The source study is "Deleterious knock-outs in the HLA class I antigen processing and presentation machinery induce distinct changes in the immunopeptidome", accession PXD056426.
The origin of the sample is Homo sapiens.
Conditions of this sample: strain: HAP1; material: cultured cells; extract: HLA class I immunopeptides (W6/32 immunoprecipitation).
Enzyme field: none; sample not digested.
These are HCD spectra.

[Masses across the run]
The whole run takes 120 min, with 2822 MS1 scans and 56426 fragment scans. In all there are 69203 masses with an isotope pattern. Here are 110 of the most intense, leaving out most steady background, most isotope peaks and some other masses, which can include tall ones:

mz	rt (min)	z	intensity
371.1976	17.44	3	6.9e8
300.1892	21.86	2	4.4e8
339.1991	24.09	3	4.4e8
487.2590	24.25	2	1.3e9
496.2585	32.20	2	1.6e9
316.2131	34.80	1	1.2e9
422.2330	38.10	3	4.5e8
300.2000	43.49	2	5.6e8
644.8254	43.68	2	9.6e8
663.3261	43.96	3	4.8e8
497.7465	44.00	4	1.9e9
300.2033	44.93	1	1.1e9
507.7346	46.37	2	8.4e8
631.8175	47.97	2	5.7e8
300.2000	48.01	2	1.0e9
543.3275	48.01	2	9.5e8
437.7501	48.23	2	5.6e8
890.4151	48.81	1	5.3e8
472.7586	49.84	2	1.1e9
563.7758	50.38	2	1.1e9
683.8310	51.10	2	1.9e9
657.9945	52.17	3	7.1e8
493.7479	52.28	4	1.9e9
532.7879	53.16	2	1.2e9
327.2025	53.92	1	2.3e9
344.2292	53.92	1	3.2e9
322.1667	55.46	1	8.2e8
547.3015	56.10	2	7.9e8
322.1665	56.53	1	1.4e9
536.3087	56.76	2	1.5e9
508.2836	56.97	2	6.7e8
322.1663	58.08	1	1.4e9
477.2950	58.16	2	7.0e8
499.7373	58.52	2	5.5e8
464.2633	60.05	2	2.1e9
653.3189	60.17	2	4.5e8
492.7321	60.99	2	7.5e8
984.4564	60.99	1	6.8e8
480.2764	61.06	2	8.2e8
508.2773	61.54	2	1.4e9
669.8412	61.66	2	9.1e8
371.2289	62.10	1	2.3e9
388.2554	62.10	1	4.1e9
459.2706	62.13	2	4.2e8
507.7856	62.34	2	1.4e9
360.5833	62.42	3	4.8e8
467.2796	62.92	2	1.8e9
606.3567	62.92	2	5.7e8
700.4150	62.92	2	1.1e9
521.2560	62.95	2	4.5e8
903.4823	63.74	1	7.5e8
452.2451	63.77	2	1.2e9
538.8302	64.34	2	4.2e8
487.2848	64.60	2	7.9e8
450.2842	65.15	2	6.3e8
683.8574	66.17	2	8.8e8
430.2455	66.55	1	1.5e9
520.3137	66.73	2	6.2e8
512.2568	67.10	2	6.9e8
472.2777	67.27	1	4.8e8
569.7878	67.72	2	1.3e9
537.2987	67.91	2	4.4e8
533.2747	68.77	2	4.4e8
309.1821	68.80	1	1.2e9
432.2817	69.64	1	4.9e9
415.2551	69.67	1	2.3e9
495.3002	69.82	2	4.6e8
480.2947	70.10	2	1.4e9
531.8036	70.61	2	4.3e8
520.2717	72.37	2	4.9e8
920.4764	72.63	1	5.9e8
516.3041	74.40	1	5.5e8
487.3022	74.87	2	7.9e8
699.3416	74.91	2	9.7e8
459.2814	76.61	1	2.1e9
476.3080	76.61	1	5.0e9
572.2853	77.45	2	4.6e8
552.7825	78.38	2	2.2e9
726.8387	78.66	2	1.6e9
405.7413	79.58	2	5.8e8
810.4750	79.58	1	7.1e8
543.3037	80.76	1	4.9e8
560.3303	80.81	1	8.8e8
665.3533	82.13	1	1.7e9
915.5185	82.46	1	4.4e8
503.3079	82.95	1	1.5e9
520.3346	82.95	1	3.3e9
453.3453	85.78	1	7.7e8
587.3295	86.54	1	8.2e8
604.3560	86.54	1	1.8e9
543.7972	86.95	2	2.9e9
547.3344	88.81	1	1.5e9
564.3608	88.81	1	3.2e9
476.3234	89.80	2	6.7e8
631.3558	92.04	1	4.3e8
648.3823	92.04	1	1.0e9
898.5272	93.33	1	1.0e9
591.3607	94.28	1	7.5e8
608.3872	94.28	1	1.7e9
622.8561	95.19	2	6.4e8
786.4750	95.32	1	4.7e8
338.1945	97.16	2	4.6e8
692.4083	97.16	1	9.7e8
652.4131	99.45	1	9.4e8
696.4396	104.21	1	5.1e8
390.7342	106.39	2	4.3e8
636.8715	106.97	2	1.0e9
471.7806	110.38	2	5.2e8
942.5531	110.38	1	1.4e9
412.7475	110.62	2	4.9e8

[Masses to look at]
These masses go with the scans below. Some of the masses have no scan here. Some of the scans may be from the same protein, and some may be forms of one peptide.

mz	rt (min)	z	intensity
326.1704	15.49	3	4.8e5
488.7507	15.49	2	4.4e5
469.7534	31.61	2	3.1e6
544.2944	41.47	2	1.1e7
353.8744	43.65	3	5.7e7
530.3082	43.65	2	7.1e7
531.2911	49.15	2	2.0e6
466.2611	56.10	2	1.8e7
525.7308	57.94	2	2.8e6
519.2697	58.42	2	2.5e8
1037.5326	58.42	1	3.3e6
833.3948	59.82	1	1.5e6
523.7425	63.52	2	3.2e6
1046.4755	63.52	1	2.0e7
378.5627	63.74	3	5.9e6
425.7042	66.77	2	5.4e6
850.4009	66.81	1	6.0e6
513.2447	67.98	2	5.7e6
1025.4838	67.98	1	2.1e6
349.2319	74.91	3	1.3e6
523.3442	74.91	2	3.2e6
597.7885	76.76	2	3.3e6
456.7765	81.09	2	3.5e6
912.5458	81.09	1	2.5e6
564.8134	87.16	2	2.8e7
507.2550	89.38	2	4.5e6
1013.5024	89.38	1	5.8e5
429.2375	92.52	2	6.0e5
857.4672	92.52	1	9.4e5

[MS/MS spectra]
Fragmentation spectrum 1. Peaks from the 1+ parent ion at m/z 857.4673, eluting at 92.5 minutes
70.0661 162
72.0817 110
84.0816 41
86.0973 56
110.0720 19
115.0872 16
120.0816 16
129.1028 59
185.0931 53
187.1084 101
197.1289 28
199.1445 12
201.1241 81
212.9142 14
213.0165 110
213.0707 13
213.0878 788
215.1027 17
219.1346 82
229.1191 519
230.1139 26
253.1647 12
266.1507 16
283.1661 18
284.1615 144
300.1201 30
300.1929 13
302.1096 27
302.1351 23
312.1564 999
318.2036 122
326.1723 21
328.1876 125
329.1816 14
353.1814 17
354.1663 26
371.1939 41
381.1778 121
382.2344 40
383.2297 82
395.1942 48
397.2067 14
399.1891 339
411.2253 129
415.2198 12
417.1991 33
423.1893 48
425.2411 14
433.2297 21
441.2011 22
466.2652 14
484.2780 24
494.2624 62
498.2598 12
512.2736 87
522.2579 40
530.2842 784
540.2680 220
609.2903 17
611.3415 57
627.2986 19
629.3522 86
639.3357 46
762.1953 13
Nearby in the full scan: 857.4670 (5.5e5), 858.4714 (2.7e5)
Candidate peptides:
1. VEVPDVSL - almost certain
Source protein: Neuroblast differentiation-associated protein AHNAK (AHNAK, Q09666)
Annotation:
internal-VPD	312.16
internal-PD	213.09
y5	530.28
b2	229.12
internal-PDVS	399.19
b5	540.27
immonium P	70.07
internal-VPDV	411.23
b3	328.19
y3	318.20
immonium V	72.08
internal-VS	187.11
y5-H2O	512.27
y6	629.35
y2	219.13
a2	201.12
y6-H2O	611.34
immonium L/I	86.10
internal-PD-CO	185.09
b6	639.34
b5-H2O	522.26
internal-VP	197.13
internal-DVS	302.14
internal-EVPD	441.20
y4	433.23
internal-EVP	326.17
internal-DV	215.10
b4	425.24
a3	300.19
y4-H2O	415.22

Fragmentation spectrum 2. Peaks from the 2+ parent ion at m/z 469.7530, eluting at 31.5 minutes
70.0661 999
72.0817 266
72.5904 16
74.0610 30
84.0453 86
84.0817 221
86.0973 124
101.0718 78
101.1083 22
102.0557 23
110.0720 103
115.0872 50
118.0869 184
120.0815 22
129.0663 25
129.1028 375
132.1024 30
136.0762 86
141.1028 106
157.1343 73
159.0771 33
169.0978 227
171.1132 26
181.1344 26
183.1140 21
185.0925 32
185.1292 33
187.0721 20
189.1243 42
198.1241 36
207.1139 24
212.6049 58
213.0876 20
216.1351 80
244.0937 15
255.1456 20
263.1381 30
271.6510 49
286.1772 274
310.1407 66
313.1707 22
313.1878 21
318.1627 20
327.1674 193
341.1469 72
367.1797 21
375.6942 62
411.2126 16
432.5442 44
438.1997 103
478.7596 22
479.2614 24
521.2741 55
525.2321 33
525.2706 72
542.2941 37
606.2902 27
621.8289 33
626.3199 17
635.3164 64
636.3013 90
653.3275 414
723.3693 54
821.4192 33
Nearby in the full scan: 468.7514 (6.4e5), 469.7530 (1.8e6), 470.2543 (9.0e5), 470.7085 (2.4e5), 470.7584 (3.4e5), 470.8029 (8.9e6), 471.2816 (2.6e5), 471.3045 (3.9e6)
Candidate peptides:
1. KSPPDQPAV - almost certain
Source protein: Alpha-adducin (ADD1, P35611)
Annotation:
immonium P	70.07
b6	653.33
y3	286.18
immonium V	72.08
internal-PA	169.10
immonium K-NH3	84.08
b6 2+	327.17
y1	118.09
internal-PA-CO	141.10
internal-PPDQ	438.20
b6-NH3	636.30
immonium Q-NH3	84.05
b2	216.14
immonium Q	101.07
b5	525.27
internal-PDQ	341.15
internal-PPD	310.14
b6-H2O	635.32
b7 2+	375.69
y7	723.37
y2	189.12
b2-H2O	198.12
b8	821.42
internal-SP	185.09
b5 2+	263.14
internal-PPDQPA	606.29
y2-H2O	171.11
a1	101.11
b3	313.19
b7-NH3 2+	367.18
internal-PD	213.09
b6-H2O 2+	318.16
y6	626.32
b8 2+	411.21
internal-DQ	244.09

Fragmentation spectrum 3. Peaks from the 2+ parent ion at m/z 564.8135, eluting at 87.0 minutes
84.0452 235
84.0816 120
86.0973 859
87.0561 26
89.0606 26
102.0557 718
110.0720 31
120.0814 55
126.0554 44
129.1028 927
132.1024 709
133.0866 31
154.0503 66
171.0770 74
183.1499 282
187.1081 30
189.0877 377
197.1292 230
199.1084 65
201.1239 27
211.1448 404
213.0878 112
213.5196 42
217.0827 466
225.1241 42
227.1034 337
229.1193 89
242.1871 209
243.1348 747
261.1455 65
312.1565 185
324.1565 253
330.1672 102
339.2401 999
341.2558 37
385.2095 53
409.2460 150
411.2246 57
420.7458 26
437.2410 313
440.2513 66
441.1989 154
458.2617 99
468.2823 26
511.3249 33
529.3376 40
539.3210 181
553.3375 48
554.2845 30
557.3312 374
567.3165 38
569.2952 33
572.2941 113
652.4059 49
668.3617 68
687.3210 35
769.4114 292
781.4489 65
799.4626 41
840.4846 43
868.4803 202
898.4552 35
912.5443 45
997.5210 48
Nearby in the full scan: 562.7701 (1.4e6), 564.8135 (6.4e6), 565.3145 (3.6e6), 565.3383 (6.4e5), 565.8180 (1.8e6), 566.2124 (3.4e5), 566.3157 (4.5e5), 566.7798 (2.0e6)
Candidate peptides:
1. SEIKVPDVEL - almost certain
Source protein: Neuroblast differentiation-associated protein AHNAK (AHNAK, Q09666)
Annotation:
immonium L/I	86.10
y2-H2O	243.13
immonium E	102.06
y1	132.10
b2	217.08
a2	189.09
b5	557.33
b7	769.41
immonium E-H2O	84.05
internal-VP	197.13
internal-IK	242.19
b8	868.48
b3-H2O	312.16
b5-H2O	539.32
internal-PDVE	441.20
immonium K-NH3	84.08
y5	572.29
internal-PD	213.09
b3	330.17
b4	458.26
internal-VE	229.12
b4-H2O	440.25
y7-H2O	781.45
y2	261.15
internal-VPDV	411.22
b7 2+	385.21
b9	997.52
y8	912.54
a8	840.48
y7	799.46
a5	529.34
internal-IKV	341.26
y5-H2O	554.28
internal-VE-CO	201.12

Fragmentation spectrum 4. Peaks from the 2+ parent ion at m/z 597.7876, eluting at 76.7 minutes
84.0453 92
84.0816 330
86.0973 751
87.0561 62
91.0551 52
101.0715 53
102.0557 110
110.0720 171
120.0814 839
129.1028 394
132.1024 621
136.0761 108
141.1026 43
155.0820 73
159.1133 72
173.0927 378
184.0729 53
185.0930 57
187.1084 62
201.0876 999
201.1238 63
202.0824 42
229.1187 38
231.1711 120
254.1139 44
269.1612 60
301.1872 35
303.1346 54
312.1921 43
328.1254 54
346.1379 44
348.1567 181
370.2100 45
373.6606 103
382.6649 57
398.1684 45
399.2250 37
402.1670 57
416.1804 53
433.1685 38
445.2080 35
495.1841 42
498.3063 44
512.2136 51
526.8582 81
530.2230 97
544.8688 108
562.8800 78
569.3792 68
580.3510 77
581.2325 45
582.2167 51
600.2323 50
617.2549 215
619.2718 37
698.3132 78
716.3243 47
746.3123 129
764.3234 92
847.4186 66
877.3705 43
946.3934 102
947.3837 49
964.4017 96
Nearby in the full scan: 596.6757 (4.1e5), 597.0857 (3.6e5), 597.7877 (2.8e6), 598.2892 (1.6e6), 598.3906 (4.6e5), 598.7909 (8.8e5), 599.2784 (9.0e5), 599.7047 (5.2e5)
Candidate peptides:
1. AEFPSSGSNSVL - almost certain
Source protein: AT-rich interactive domain-containing protein 4B (ARID4B, Q4LE39)
Annotation:
b2	201.09
immonium F	120.08
immonium L/I	86.10
y1	132.10
a2	173.09
b3	348.16
y2	231.17
immonium E	102.06
b10-H2O	946.39
internal-PSSGSN	530.22
b10	964.40
immonium E-H2O	84.05
internal-SV-CO	159.11
y9	847.42
internal-SV	187.11
immonium N	87.06
internal-PS	185.09
internal-PSSGS	416.18
internal-SN-H2O	184.07
b10-NH3	947.38
internal-SGSN	346.14
b9	877.37
internal-SN	202.08
b6	619.27
b4	445.21

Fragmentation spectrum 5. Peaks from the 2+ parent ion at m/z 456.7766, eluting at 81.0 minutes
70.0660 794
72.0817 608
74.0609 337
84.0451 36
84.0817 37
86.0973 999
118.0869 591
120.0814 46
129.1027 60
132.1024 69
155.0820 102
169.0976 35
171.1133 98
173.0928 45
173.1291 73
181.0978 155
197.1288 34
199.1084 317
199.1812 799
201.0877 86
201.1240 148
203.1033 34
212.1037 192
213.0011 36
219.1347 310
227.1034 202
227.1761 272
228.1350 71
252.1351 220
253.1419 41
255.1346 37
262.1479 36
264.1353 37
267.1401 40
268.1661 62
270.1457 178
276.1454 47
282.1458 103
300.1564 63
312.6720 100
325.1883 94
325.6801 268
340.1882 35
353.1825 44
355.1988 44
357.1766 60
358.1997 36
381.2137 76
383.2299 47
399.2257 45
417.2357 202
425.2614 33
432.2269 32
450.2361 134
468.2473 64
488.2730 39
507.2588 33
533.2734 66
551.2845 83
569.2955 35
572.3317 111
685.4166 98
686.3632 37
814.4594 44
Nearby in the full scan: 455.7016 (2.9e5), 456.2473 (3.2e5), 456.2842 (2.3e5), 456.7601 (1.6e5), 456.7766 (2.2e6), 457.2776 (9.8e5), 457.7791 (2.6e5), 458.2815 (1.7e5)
Candidate peptides:
1. PTAPTLLTV - more likely than not
2. LLPTAPTTV - less likely
The evidence is split between these peptides.
Annotation (best match):
immonium L/I	86.10
internal-LL-CO	199.18
immonium P	70.07
immonium V	72.08
y1	118.09
immonium T	74.06
b2	199.11
y2	219.13
internal-LL	227.18
b3-H2O	252.14
b3	270.15
b2-H2O	181.10
y2-H2O	201.12
b5-H2O	450.24
internal-TA-H2O	155.08
a2	171.11
b5	468.25
internal-APTL	383.23
internal-TA	173.09
internal-AP	169.10

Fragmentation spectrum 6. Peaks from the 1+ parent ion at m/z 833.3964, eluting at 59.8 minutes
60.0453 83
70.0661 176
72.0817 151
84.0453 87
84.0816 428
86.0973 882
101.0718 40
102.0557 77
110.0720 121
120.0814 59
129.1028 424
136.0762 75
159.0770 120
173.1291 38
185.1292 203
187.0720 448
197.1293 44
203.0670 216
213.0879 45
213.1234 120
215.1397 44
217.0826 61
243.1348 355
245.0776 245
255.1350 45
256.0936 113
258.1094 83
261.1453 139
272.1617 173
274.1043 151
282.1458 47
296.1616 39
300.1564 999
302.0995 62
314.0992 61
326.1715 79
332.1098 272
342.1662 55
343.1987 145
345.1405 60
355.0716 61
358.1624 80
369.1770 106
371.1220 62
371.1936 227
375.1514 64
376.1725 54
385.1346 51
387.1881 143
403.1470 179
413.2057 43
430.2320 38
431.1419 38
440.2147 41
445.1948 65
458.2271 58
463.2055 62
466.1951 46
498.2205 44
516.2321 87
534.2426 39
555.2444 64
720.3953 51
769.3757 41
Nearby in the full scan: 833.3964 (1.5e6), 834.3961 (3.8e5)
Candidate peptides:
1. GELASDEL - highly likely
Source protein: Activating transcription factor 7-interacting protein 1 (ATF7IP, Q6VMQ6)
Annotation:
b3	300.16
immonium L/I	86.10
b2	187.07
y2-H2O	243.13
internal-SDE	332.11
b4	371.19
internal-ASDE	403.15
a3	272.16
internal-ASD	274.10
a4	343.20
internal-LASD	387.19
y2	261.15
a2	159.08
internal-ASD-H2O	256.09
y5-H2O	516.23
immonium E-H2O	84.05
immonium S	60.05
y3-H2O	358.16
immonium E	102.06
y4-H2O	445.19
b6-H2O	555.24
y4	463.21
internal-SDE-H2O	314.10
b5	458.23
y3	376.17
b5-H2O	440.21
y5	534.24
a5	430.23

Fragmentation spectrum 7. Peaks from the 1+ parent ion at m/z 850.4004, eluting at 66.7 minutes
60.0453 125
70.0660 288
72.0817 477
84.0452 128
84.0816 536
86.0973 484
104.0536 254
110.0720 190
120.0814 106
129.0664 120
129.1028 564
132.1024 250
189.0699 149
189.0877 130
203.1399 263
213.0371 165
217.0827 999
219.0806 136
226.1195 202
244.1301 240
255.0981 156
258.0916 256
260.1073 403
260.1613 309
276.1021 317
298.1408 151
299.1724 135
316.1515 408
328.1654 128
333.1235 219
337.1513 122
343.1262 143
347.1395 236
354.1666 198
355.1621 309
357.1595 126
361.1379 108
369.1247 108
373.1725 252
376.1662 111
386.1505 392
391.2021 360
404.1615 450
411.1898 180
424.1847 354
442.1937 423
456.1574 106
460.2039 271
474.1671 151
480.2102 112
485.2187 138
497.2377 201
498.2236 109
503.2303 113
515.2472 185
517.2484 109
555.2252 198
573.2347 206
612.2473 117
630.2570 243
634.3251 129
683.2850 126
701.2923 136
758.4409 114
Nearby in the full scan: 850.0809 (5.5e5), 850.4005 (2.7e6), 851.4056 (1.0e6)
Candidate peptides:
1. SEVGSMGAL - almost certain
Source protein: Protein transport protein Sec61 subunit alpha isoform 1 (SEC61A1, P61619)
Annotation:
b2	217.08
immonium L/I	86.10
immonium V	72.08
b5-H2O	442.19
b3	316.15
internal-MGA	260.11
y4	391.20
internal-GSM	276.10
b4-H2O	355.16
y3	260.16
b5	460.20
y2	203.14
internal-GSM-H2O	258.09
immonium M	104.05
b4	373.17
y1	132.10
b7-H2O	630.26
internal-VGS	244.13
internal-SMGA	347.14
internal-GSMG	333.12
b6-H2O	573.23
internal-VGS-H2O	226.12
internal-MG	189.07
b8-H2O	701.29
internal-SM	219.08
a2	189.09
y7	634.33
immonium E-H2O	84.05
a1	60.05
internal-GA	129.07
y6-H2O	517.25

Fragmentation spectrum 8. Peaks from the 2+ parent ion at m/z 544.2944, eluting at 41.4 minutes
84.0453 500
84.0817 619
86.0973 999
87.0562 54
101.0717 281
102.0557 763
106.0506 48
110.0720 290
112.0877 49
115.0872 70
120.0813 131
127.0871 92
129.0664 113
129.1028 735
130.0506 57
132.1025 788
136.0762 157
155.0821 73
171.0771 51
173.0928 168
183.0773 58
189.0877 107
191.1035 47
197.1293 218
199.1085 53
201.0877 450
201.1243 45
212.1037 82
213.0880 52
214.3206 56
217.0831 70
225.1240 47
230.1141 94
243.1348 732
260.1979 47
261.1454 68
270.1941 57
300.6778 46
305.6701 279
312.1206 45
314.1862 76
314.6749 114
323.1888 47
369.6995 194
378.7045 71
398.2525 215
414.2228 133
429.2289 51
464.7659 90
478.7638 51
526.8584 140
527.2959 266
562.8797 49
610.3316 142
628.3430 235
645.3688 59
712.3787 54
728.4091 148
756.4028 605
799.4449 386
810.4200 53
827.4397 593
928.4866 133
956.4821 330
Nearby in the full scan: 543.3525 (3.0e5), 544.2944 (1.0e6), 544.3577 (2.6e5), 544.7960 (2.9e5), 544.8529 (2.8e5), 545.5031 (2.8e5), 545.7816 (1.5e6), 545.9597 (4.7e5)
Candidate peptides:
1. RIQETQAEL - almost certain
Source protein: DNA replication licensing factor MCM6 (MCM6, Q14566)
Annotation:
immonium L/I	86.10
y1	132.10
immonium E	102.06
y2-H2O	243.13
b6	756.40
b7	827.44
immonium E-H2O	84.05
internal-AE	201.09
a7	799.44
b8	956.48
immonium Q	101.07
b5-H2O 2+	305.67
b4	527.30
b5	628.34
b3	398.25
b6-H2O 2+	369.70
internal-AE-CO	173.09
a6	728.41
b5-H2O	610.33
b7 2+	414.22
a8	928.49
b5 2+	314.67
internal-TQ	230.11
internal-TQ-H2O	212.10
b6 2+	378.70
y2	261.15
internal-AE-H2O	183.08
b2	270.19
b7-NH3	810.42
immonium R-NH3	112.09

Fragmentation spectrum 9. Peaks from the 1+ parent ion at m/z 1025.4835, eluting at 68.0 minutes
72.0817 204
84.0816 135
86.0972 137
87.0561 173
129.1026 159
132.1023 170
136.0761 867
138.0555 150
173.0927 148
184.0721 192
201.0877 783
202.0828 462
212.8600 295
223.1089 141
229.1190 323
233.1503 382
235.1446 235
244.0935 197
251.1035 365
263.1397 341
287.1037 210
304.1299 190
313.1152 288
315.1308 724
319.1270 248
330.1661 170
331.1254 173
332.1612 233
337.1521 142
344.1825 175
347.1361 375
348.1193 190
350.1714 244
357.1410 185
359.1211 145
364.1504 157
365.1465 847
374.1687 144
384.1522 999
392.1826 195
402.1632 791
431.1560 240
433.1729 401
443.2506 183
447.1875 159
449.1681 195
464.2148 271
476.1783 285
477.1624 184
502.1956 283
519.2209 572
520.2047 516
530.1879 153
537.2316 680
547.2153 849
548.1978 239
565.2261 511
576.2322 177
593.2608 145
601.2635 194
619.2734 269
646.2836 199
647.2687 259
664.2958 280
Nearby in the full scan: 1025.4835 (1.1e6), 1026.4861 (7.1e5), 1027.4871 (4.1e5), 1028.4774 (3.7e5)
Candidate peptides:
1. AENSYVETL - almost certain
Source protein: U3 small nucleolar RNA-interacting protein 2 (RRP9, O43818)
Annotation:
b4-H2O	384.15
immonium Y	136.08
b5-H2O	547.22
internal-NSY	365.15
b4	402.16
b2	201.09
b3	315.13
a5	537.23
b5	565.23
y2	233.15
internal-NSY-H2O	347.14
internal-ENS-H2O	313.12
b6	664.30
internal-NSYV	464.21
b6-NH3	647.27
internal-SYV	350.17
b5-NH3	548.20
internal-SYV-H2O	332.16
immonium V	72.08
b6-H2O	646.28
internal-YVE	392.18
y4-H2O	443.25
y3-H2O	344.18
immonium N	87.06
internal-ENS	331.13
internal-VET	330.17
y1	132.10
a2	173.09
a4	374.17
immonium L/I	86.10

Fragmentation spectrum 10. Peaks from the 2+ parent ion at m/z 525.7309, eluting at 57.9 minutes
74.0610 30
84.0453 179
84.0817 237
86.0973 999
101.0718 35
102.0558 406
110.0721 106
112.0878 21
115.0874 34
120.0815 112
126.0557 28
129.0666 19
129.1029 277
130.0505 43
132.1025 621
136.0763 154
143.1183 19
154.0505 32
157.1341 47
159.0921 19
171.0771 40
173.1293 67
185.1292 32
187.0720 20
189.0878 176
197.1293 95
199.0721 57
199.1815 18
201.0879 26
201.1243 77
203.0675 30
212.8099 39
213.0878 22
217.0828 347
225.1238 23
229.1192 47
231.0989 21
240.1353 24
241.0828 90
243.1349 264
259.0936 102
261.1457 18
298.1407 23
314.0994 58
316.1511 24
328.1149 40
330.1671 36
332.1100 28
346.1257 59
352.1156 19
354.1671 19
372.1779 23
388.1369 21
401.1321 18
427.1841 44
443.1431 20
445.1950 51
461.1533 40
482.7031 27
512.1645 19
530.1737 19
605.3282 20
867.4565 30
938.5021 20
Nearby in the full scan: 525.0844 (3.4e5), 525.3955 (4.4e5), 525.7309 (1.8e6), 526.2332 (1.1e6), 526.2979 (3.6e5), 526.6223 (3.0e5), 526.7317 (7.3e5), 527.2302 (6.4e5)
Candidate peptides:
1. SEIDSEEEL - highly likely
Source protein: DNA replication licensing factor MCM6 (MCM6, Q14566)
Annotation:
immonium L/I	86.10
y1	132.10
immonium E	102.06
b2	217.08
y2-H2O	243.13
immonium E-H2O	84.05
a2	189.09
internal-EE	259.09
internal-EE-H2O	241.08
internal-ID-CO	201.12
internal-SEE	346.13
internal-DSE-H2O	314.10
b2-H2O	199.07
b4	445.20
internal-ID	229.12
b4-H2O	427.18
internal-DSEE	461.15
internal-SEE-H2O	328.11
b3	330.17
internal-DS	203.07
internal-DSE	332.11
internal-IDS	316.15
internal-IDS-H2O	298.14
y3-H2O	372.18
internal-EEE	388.14
internal-EE-CO	231.10
y2	261.15

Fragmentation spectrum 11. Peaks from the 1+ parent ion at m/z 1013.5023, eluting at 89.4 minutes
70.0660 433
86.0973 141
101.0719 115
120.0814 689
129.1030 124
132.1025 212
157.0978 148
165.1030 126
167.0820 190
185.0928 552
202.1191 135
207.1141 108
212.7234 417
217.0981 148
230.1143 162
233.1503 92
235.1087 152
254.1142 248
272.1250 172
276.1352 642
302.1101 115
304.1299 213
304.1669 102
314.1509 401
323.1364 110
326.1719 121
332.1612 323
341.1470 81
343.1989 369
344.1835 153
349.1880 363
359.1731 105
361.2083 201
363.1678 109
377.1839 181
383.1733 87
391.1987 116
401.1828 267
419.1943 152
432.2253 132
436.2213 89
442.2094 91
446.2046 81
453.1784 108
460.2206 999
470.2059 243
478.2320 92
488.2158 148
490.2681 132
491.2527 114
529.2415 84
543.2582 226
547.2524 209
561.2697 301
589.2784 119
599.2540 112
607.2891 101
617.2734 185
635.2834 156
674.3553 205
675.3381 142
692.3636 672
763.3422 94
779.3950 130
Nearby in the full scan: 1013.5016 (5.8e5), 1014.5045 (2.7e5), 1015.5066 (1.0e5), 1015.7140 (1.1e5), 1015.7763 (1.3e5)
Candidate peptides:
1. FSSPSFQTL - almost certain
Source protein: TBC1 domain family member 22B (TBC1D22B, Q9NU19)
Annotation:
internal-PSFQ	460.22
immonium F	120.08
y6	692.36
immonium P	70.07
internal-PSF-H2O	314.15
y3-H2O	343.20
internal-PSF	332.16
internal-PSFQT	561.27
b4-H2O	401.18
internal-SSP-H2O	254.11
y1	132.10
y6-H2O	674.36
y3	361.21
internal-FQT	377.18
internal-SSP	272.13
b6-H2O	635.28
b2	235.11
b4	419.19
b5-H2O	488.22
y6-NH3	675.34
immonium L/I	86.10
y4-H2O	490.27
y7	779.40
a4	391.20
immonium Q	101.07
y4-NH3	491.25
internal-SFQ	363.17
a2	207.11
internal-FQT-H2O	359.17
b7-H2O	763.34
y2	233.15

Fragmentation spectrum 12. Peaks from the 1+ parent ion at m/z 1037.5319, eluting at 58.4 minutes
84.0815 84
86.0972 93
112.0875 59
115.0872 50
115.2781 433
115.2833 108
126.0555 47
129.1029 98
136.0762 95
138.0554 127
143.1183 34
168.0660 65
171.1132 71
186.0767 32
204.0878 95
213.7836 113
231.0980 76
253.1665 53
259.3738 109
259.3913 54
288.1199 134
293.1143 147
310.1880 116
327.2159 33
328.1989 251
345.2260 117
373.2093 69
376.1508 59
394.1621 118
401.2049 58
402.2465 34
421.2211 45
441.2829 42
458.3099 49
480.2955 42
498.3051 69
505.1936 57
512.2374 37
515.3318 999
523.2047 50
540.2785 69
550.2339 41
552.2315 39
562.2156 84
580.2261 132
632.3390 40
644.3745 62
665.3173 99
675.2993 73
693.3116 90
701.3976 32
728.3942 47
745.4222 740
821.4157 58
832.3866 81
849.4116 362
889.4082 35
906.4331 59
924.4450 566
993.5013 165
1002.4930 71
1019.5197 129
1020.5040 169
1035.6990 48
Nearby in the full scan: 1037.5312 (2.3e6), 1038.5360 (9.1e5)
Candidate peptides:
1. YETEGIRGL - almost certain
Source protein: DNA replication licensing factor MCM6 (MCM6, Q14566)
Annotation:
y5	515.33
y7	745.42
b7	849.41
precursor-NH3	1020.50
b2	293.11
internal-TEG	288.12
b5	580.23
precursor-H2O	1019.52
b3	394.16
y3	345.23
a6	665.32
immonium Y	136.08
immonium L/I	86.10
b6	693.31
b5-H2O	562.22
b7-NH3	832.39
internal-ET	231.10
b6-H2O	675.30
y2-H2O	171.11
y5-NH3	498.31
y6	644.37
immonium R-NH3	112.09
b8	906.43
a7	821.42
internal-TEGI	401.20
b4-H2O	505.19
b4	523.20
y4	458.31
y7-NH3	728.39
y4-NH3	441.28
a5	552.23
b8-NH3	889.41
y3-H2O	327.22

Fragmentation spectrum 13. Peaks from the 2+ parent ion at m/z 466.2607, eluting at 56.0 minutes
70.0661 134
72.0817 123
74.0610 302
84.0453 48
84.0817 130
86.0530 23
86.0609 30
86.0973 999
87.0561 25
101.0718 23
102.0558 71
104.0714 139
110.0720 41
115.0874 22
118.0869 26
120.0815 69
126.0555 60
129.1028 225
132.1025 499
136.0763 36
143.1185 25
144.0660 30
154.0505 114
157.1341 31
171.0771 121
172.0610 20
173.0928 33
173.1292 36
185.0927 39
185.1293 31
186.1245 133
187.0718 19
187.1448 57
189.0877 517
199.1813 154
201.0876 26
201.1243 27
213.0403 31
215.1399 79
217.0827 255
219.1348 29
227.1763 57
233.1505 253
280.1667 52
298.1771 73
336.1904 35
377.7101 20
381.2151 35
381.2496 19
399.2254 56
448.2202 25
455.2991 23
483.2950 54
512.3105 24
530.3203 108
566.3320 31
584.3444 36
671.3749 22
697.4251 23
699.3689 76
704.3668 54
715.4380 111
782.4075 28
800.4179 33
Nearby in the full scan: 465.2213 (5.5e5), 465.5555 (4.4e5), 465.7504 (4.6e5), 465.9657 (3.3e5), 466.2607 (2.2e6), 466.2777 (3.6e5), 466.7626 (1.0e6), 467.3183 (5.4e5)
Candidate peptides:
1. SEGKPSLTL - almost certain
Source protein: Protein PRRC2A (PRRC2A, P48634)
Annotation:
immonium L/I	86.10
a2	189.09
y1	132.10
immonium T	74.06
b2	217.08
y2	233.15
immonium P	70.07
internal-GK	186.12
immonium K-NH3	84.08
y7	715.44
y5	530.32
y2-H2O	215.14
b7	699.37
internal-PSL	298.18
immonium E	102.06
internal-PSLT	399.23
internal-PSL-H2O	280.17
immonium E-H2O	84.05
internal-PS	185.09
internal-SL-CO	173.13
b8	800.42
b8-H2O	782.41
internal-SL	201.12
y5-H2O	512.31
y7-H2O	697.43
a7	671.37
internal-EG	187.07

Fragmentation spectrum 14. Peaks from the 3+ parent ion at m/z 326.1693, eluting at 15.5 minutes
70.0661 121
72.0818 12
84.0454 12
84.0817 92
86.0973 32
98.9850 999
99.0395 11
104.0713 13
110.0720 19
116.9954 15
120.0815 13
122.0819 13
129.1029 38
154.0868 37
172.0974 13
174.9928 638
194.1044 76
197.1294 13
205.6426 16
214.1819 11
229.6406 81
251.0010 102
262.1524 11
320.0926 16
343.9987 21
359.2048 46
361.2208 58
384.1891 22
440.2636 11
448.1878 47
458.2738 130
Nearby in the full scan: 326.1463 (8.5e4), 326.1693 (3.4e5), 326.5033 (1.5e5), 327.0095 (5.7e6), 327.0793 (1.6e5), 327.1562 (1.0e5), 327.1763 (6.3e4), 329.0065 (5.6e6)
Candidate peptides:
1. KM(+15.99)DGAPSRV - highly likely
Source protein: Polypyrimidine tract-binding protein 2 (PTBP2, Q9UKA9)
Annotation:
y4	458.27
immonium P	70.07
immonium K-NH3	84.08
y4 2+	229.64
y3	361.22
b4	448.19
b4-CH4SO	384.19
immonium V	72.08
y4-H2O	440.26

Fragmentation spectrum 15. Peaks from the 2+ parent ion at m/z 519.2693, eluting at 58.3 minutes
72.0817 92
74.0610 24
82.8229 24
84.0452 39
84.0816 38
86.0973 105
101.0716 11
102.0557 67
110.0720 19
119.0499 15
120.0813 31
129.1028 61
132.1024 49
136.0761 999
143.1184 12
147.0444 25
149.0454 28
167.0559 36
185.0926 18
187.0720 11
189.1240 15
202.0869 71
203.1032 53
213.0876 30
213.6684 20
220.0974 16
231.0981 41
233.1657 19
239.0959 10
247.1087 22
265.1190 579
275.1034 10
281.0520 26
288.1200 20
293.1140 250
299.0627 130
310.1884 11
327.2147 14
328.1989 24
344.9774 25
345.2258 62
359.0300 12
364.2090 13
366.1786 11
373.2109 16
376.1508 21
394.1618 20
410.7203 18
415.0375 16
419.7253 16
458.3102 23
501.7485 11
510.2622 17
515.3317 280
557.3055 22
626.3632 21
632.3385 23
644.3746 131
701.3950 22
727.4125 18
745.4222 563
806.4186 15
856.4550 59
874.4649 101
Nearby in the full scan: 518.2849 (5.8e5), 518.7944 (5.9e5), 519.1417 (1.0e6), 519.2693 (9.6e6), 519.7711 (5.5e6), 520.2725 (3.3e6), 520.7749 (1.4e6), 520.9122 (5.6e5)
The same neutral mass as scan 12, at another charge and at about the same time. Recurring here: scan 12's b2, b3, y3, y4, y5, y6 and y7.
Candidate peptides:
1. YETEGIRGL - almost certain
Source protein: DNA replication licensing factor MCM6 (MCM6, Q14566)
Annotation:
immonium Y	136.08
a2	265.12
y7	745.42
y5	515.33
b2	293.11
y6	644.37
immonium L/I	86.10
y8	874.46
immonium E	102.06
y3	345.23
y8-H2O	856.46
internal-ET-CO	203.10
y1	132.10
internal-ET	231.10
immonium E-H2O	84.05
internal-ET-H2O	213.09
y3-NH3	328.20
immonium T	74.06
y4	458.31
y6-H2O	626.36
b3-H2O	376.15
internal-TEG	288.12
b3	394.16
y7-H2O	727.41
precursor-H2O 2+	510.26
y7 2+	373.21
y2	189.12
y3-H2O	327.21
y7-H2O 2+	364.21
internal-EG	187.07
b2-H2O	275.10

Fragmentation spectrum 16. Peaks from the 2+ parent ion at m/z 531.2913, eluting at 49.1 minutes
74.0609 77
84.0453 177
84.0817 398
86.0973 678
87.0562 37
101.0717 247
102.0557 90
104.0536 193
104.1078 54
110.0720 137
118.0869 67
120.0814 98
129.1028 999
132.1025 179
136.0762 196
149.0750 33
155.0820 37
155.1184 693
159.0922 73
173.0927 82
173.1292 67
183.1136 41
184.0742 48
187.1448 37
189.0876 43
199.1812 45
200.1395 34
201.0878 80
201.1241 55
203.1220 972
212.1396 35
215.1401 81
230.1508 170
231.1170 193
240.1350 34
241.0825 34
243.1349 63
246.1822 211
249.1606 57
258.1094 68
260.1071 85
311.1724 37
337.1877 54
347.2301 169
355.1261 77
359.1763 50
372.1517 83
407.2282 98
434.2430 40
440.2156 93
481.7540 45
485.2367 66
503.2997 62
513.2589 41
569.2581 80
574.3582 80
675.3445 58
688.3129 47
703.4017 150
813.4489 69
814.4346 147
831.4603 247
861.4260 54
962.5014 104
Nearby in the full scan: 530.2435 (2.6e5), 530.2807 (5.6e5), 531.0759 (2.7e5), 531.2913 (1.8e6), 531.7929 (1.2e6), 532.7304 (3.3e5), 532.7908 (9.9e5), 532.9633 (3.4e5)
Candidate peptides:
1. VMQENITKV - almost certain
Source protein: Vesicle-associated membrane protein 4 (VAMP4, O75379)
Annotation:
a2	203.12
immonium L/I	86.10
immonium K-NH3	84.08
y7	831.46
immonium Q	101.07
y2	246.18
b2	231.12
immonium M	104.05
immonium E-H2O	84.05
y3	347.23
y6	703.40
y7-NH3	814.43
y8	962.50
y7-H2O 2+	407.23
immonium E	102.06
internal-QEN	372.15
y5	574.36
immonium T	74.06
y7-H2O	813.45
y1	118.09
internal-QENI	485.24
b3	359.18
y8 2+	481.75
immonium N	87.06

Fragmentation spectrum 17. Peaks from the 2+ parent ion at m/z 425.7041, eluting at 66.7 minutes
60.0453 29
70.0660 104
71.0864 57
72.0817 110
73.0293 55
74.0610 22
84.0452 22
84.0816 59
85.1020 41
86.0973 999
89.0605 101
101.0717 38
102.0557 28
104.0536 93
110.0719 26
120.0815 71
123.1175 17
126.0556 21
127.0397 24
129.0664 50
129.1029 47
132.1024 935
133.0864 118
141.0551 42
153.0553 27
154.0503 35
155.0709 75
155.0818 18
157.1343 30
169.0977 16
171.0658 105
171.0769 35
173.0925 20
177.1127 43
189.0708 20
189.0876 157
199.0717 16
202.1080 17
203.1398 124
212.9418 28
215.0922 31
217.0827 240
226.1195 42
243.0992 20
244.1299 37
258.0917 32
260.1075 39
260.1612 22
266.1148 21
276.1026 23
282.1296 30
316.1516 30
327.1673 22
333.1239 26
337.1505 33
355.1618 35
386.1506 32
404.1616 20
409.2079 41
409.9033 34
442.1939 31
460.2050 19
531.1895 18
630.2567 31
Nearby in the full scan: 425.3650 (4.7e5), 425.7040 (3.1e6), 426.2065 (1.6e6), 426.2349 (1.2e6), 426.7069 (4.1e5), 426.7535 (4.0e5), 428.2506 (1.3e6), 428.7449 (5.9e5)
The same neutral mass as scan 7, in a different charge state and at about the same time. The peaks in common include that scan's b2, b3, b5, y1, y2 and y3.
Candidate peptides:
1. SEVGSMGAL - highly likely
2. TAATDMGAL - less likely
The evidence is split between these peptides.
Source protein: Protein transport protein Sec61 subunit alpha isoform 1 (SEC61A1, P61619)
Annotation (best match):
immonium L/I	86.10
y1	132.10
b2	217.08
a2	189.09
y2	203.14
immonium V	72.08
immonium M	104.05
internal-GA	129.07
internal-VGS-H2O	226.12
internal-MGA	260.11
internal-GA-CO	101.07
internal-VGS	244.13
b4-H2O	355.16
internal-GSM-H2O	258.09
b5-H2O	442.19
b7-H2O	630.26
b3	316.15
a1	60.05
immonium E	102.06
internal-GSMG	333.12
internal-GSM	276.10
immonium E-H2O	84.05
y3	260.16
internal-MG	189.07
b5	460.21
b2-H2O	199.07

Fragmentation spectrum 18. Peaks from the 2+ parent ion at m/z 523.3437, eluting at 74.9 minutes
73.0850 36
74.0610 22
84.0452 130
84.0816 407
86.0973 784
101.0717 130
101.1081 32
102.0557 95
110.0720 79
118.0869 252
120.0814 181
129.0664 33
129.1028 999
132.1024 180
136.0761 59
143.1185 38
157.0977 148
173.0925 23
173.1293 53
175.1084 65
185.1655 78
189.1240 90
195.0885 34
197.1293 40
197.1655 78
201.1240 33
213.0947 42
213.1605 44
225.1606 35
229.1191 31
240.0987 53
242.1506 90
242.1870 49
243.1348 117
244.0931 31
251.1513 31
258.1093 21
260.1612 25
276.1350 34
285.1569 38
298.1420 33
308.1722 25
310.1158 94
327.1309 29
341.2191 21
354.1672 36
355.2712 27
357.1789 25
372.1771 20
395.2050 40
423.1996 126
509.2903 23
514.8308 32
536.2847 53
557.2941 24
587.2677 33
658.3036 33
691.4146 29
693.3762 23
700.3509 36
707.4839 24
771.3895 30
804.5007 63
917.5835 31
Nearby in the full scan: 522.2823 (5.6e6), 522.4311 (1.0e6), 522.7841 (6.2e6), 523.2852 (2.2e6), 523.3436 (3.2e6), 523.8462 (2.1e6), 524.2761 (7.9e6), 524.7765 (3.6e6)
Candidate peptides:
1. KLLKLFQGV - almost certain
Source protein: GRB10-interacting GYF protein 2 (GIGYF2, Q6Y7W6)
Annotation:
immonium L/I	86.10
immonium K-NH3	84.08
y1	118.09
immonium F	120.08
y2-H2O	157.10
immonium Q	101.07
immonium Q-NH3	84.05
y2	175.11
y7	804.50
b2	242.19
y3-H2O	285.16
b2-NH3	225.16
precursor-NH3 2+	514.83
a1	101.11
y8	917.58
y6	691.41
b3	355.27

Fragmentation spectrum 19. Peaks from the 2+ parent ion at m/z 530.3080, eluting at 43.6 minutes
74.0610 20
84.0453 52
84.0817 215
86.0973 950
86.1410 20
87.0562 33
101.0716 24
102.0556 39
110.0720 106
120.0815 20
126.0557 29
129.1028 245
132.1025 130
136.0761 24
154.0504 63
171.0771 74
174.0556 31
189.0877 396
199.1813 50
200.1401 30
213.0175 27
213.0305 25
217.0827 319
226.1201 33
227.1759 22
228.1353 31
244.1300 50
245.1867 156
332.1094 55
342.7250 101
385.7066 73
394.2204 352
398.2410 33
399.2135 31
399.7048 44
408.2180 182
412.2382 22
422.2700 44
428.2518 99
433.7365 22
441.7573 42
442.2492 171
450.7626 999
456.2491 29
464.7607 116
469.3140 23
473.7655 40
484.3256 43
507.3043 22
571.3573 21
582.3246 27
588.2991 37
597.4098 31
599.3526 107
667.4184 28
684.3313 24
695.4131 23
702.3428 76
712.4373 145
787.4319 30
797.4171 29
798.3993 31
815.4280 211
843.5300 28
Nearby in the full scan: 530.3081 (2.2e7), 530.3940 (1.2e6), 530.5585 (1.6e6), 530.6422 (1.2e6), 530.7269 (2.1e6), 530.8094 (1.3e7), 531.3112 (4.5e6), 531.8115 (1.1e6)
Candidate peptides:
1. SEDKKNIIL - almost certain
Source protein: Cofilin-1 (CFL1, P23528)
Annotation:
immonium L/I	86.10
a2	189.09
b2	217.08
immonium K-NH3	84.08
b7	815.43
b7 2+	408.22
y2	245.19
y1	132.10
b8 2+	464.76
b6	702.34
b3	332.11
immonium E-H2O	84.05
internal-DK	244.13
y7 2+	422.27
b7-NH3 2+	399.70
internal-KKNI	484.33
immonium E	102.06
b5	588.30
immonium N	87.06
b7-H2O 2+	399.21
internal-NI	228.14
b7-NH3	798.40
internal-NI-CO	200.14
a7	787.43
b7-H2O	797.42
b8-NH3 2+	456.25
y7	843.53
b6-H2O	684.33
internal-KNII	469.31
y2-H2O	227.18

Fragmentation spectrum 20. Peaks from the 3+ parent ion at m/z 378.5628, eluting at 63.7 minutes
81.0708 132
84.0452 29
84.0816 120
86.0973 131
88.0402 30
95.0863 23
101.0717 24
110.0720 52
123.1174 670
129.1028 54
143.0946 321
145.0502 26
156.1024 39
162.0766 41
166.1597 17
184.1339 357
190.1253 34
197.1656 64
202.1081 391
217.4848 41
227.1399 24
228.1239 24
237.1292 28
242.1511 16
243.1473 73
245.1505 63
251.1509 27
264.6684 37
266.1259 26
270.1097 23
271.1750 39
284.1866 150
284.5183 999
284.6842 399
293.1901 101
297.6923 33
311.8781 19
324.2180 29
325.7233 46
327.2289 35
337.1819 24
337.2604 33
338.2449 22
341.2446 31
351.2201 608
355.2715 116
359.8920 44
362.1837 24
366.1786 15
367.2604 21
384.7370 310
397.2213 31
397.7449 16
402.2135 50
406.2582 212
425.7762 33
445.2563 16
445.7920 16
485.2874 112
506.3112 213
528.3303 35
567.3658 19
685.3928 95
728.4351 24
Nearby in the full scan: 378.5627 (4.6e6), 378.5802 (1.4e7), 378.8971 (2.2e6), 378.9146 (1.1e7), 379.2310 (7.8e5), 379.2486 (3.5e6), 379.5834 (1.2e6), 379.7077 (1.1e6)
Candidate peptides:
1. KLLPGDIHQI - about even
Source protein: Dedicator of cytokinesis protein 1 (DOCK1, Q14185), if the peptide is right
Annotation:
immonium L/I	86.10
immonium K-NH3	84.08
b3	355.27
immonium H	110.07
b3-H2O	337.26
y3	397.22
immonium D	88.04
immonium Q-NH3	84.05
immonium Q	101.07
b3-NH3	338.24
y2-H2O	242.15

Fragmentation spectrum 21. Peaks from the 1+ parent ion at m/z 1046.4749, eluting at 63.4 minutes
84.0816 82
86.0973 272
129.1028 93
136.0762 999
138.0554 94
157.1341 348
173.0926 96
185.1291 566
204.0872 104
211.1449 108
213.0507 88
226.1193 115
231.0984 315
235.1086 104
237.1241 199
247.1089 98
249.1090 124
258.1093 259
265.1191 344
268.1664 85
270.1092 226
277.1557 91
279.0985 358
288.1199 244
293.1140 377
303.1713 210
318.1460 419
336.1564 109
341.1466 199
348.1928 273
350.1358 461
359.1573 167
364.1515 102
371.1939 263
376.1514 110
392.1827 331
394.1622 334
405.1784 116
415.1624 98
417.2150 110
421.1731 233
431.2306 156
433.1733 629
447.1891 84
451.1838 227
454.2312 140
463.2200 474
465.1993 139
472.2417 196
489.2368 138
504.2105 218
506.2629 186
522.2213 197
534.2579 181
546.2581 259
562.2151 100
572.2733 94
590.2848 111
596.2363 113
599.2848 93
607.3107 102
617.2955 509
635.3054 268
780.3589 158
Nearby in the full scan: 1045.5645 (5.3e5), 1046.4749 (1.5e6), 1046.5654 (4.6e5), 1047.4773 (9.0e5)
Candidate peptides:
1. ALYDATYET - highly likely
Source protein: Cofilin-1 (CFL1, P23528) (or a close relative)
Annotation:
immonium Y	136.08
b2	185.13
b6-H2O	617.30
b4	463.22
internal-YDA	350.14
internal-ATY-H2O	318.15
a2	157.13
y3-H2O	394.16
internal-LYD	392.18
y2-H2O	231.10
b3	348.19
immonium L/I	86.10
b6	635.31
internal-DAT	288.12
internal-YDAT	451.18
internal-DAT-H2O	270.11
a5	506.26
b5	534.26
b7-H2O	780.36
internal-ATYE	465.20
y2	249.11
internal-ATY	336.16
a6	607.31

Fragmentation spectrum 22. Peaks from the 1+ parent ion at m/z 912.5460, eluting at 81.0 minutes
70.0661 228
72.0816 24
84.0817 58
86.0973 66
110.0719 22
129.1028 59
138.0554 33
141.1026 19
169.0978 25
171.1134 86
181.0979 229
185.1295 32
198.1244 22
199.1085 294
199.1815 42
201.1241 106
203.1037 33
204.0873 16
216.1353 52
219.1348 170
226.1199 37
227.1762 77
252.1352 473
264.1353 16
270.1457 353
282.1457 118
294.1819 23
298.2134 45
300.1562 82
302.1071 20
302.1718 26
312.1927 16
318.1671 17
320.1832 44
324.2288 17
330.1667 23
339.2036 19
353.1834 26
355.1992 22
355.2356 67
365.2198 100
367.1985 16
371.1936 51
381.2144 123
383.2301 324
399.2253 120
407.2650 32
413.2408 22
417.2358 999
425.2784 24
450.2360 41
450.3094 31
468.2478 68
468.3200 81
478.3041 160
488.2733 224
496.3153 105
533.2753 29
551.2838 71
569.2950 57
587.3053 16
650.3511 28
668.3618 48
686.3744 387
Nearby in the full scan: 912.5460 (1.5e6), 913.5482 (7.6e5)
Candidate peptides:
1. LLPTAPTTV - almost certain
Source protein: Activating transcription factor 7-interacting protein 1 (ATF7IP, Q6VMQ6)
Annotation:
y4	417.24
internal-PTA-H2O	252.14
y7	686.37
internal-PTA	270.15
internal-LPTA	383.23
internal-PT	199.11
internal-PT-H2O	181.10
immonium P	70.07
y5	488.27
y2	219.13
b5-H2O	478.30
y4-H2O	399.23
internal-PTT-H2O	282.15
y2-H2O	201.12
b5	496.32
internal-PT-CO	171.11
internal-PTT	300.16
a5	468.32
b2	227.18
internal-PTAPT	468.25
immonium L/I	86.10
internal-PTAPTT	569.30
internal-TAPT	371.19
y7-H2O	668.36
y3	320.18
a2	199.18
internal-TT	203.10
b4-H2O	407.27
y3-H2O	302.17
internal-AP	169.10
b4	425.28
immonium V	72.08
internal-LPT-H2O	294.18
internal-AP-CO	141.10
b3	324.23
internal-LPT	312.19
internal-PTAP	367.20

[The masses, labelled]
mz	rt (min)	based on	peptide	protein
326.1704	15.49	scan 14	KM(+15.99)DGAPSRV	PTBP2
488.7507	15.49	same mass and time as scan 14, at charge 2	KM(+15.99)DGAPSRV	PTBP2
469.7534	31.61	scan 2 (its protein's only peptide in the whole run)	KSPPDQPAV	ADD1 (rests on one peptide)
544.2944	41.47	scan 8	RIQETQAEL	MCM6
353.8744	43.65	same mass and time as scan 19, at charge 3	SEDKKNIIL	CFL1
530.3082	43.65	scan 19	SEDKKNIIL	CFL1
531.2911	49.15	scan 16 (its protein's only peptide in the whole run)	VMQENITKV	VAMP4 (rests on one peptide)
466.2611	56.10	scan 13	SEGKPSLTL	PRRC2A
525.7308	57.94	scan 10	SEIDSEEEL	MCM6
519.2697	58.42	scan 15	YETEGIRGL	MCM6
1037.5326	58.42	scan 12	YETEGIRGL	MCM6
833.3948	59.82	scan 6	GELASDEL	ATF7IP
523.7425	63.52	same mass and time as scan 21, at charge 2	ALYDATYET	CFL1 (or a close relative)
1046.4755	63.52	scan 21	ALYDATYET	CFL1 (or a close relative)
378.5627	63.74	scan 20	KLLPGDIHQI (uncertain)	DOCK1, if the peptide is right
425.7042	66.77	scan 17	SEVGSMGAL	SEC61A1
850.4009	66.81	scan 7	SEVGSMGAL	SEC61A1
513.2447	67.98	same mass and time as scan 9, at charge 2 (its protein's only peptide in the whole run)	AENSYVETL	RRP9 (rests on one peptide)
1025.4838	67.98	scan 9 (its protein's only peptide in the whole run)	AENSYVETL	RRP9 (rests on one peptide)
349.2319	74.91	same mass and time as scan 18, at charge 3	KLLKLFQGV	GIGYF2
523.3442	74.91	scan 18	KLLKLFQGV	GIGYF2
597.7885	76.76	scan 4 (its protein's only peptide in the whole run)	AEFPSSGSNSVL	ARID4B (rests on one peptide)
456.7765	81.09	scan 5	PTAPTLLTV (uncertain)	-
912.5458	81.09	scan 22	LLPTAPTTV	ATF7IP
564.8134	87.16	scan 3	SEIKVPDVEL	AHNAK
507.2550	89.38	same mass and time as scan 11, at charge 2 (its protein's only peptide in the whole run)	FSSPSFQTL	TBC1D22B (rests on one peptide)
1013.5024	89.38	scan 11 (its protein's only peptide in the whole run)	FSSPSFQTL	TBC1D22B (rests on one peptide)
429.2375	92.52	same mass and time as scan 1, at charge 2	VEVPDVSL	AHNAK
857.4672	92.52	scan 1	VEVPDVSL	AHNAK

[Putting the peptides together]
- Scans 1 and 3: 2 peptides of Neuroblast differentiation-associated protein AHNAK (AHNAK, Q09666). These scans cover residues 845-854 and 1292-1299 of its 5890 residues.
- Scans 6 and 22: 2 peptides of Activating transcription factor 7-interacting protein 1 (ATF7IP, Q6VMQ6). These scans cover residues 272-279 and 1029-1037 of its 1270 residues.
- Scans 8, 10, 12 and 15: 3 peptides of DNA replication licensing factor MCM6 (MCM6, Q14566). These scans cover residues 207-215, 276-284 and 758-766 of its 821 residues.
- Scans 19 and 21: 2 peptides of Cofilin-1 (CFL1, P23528). These scans cover residues 41-49 and 83-91 of its 166 residues. 1 of the peptides could also come from a close relative.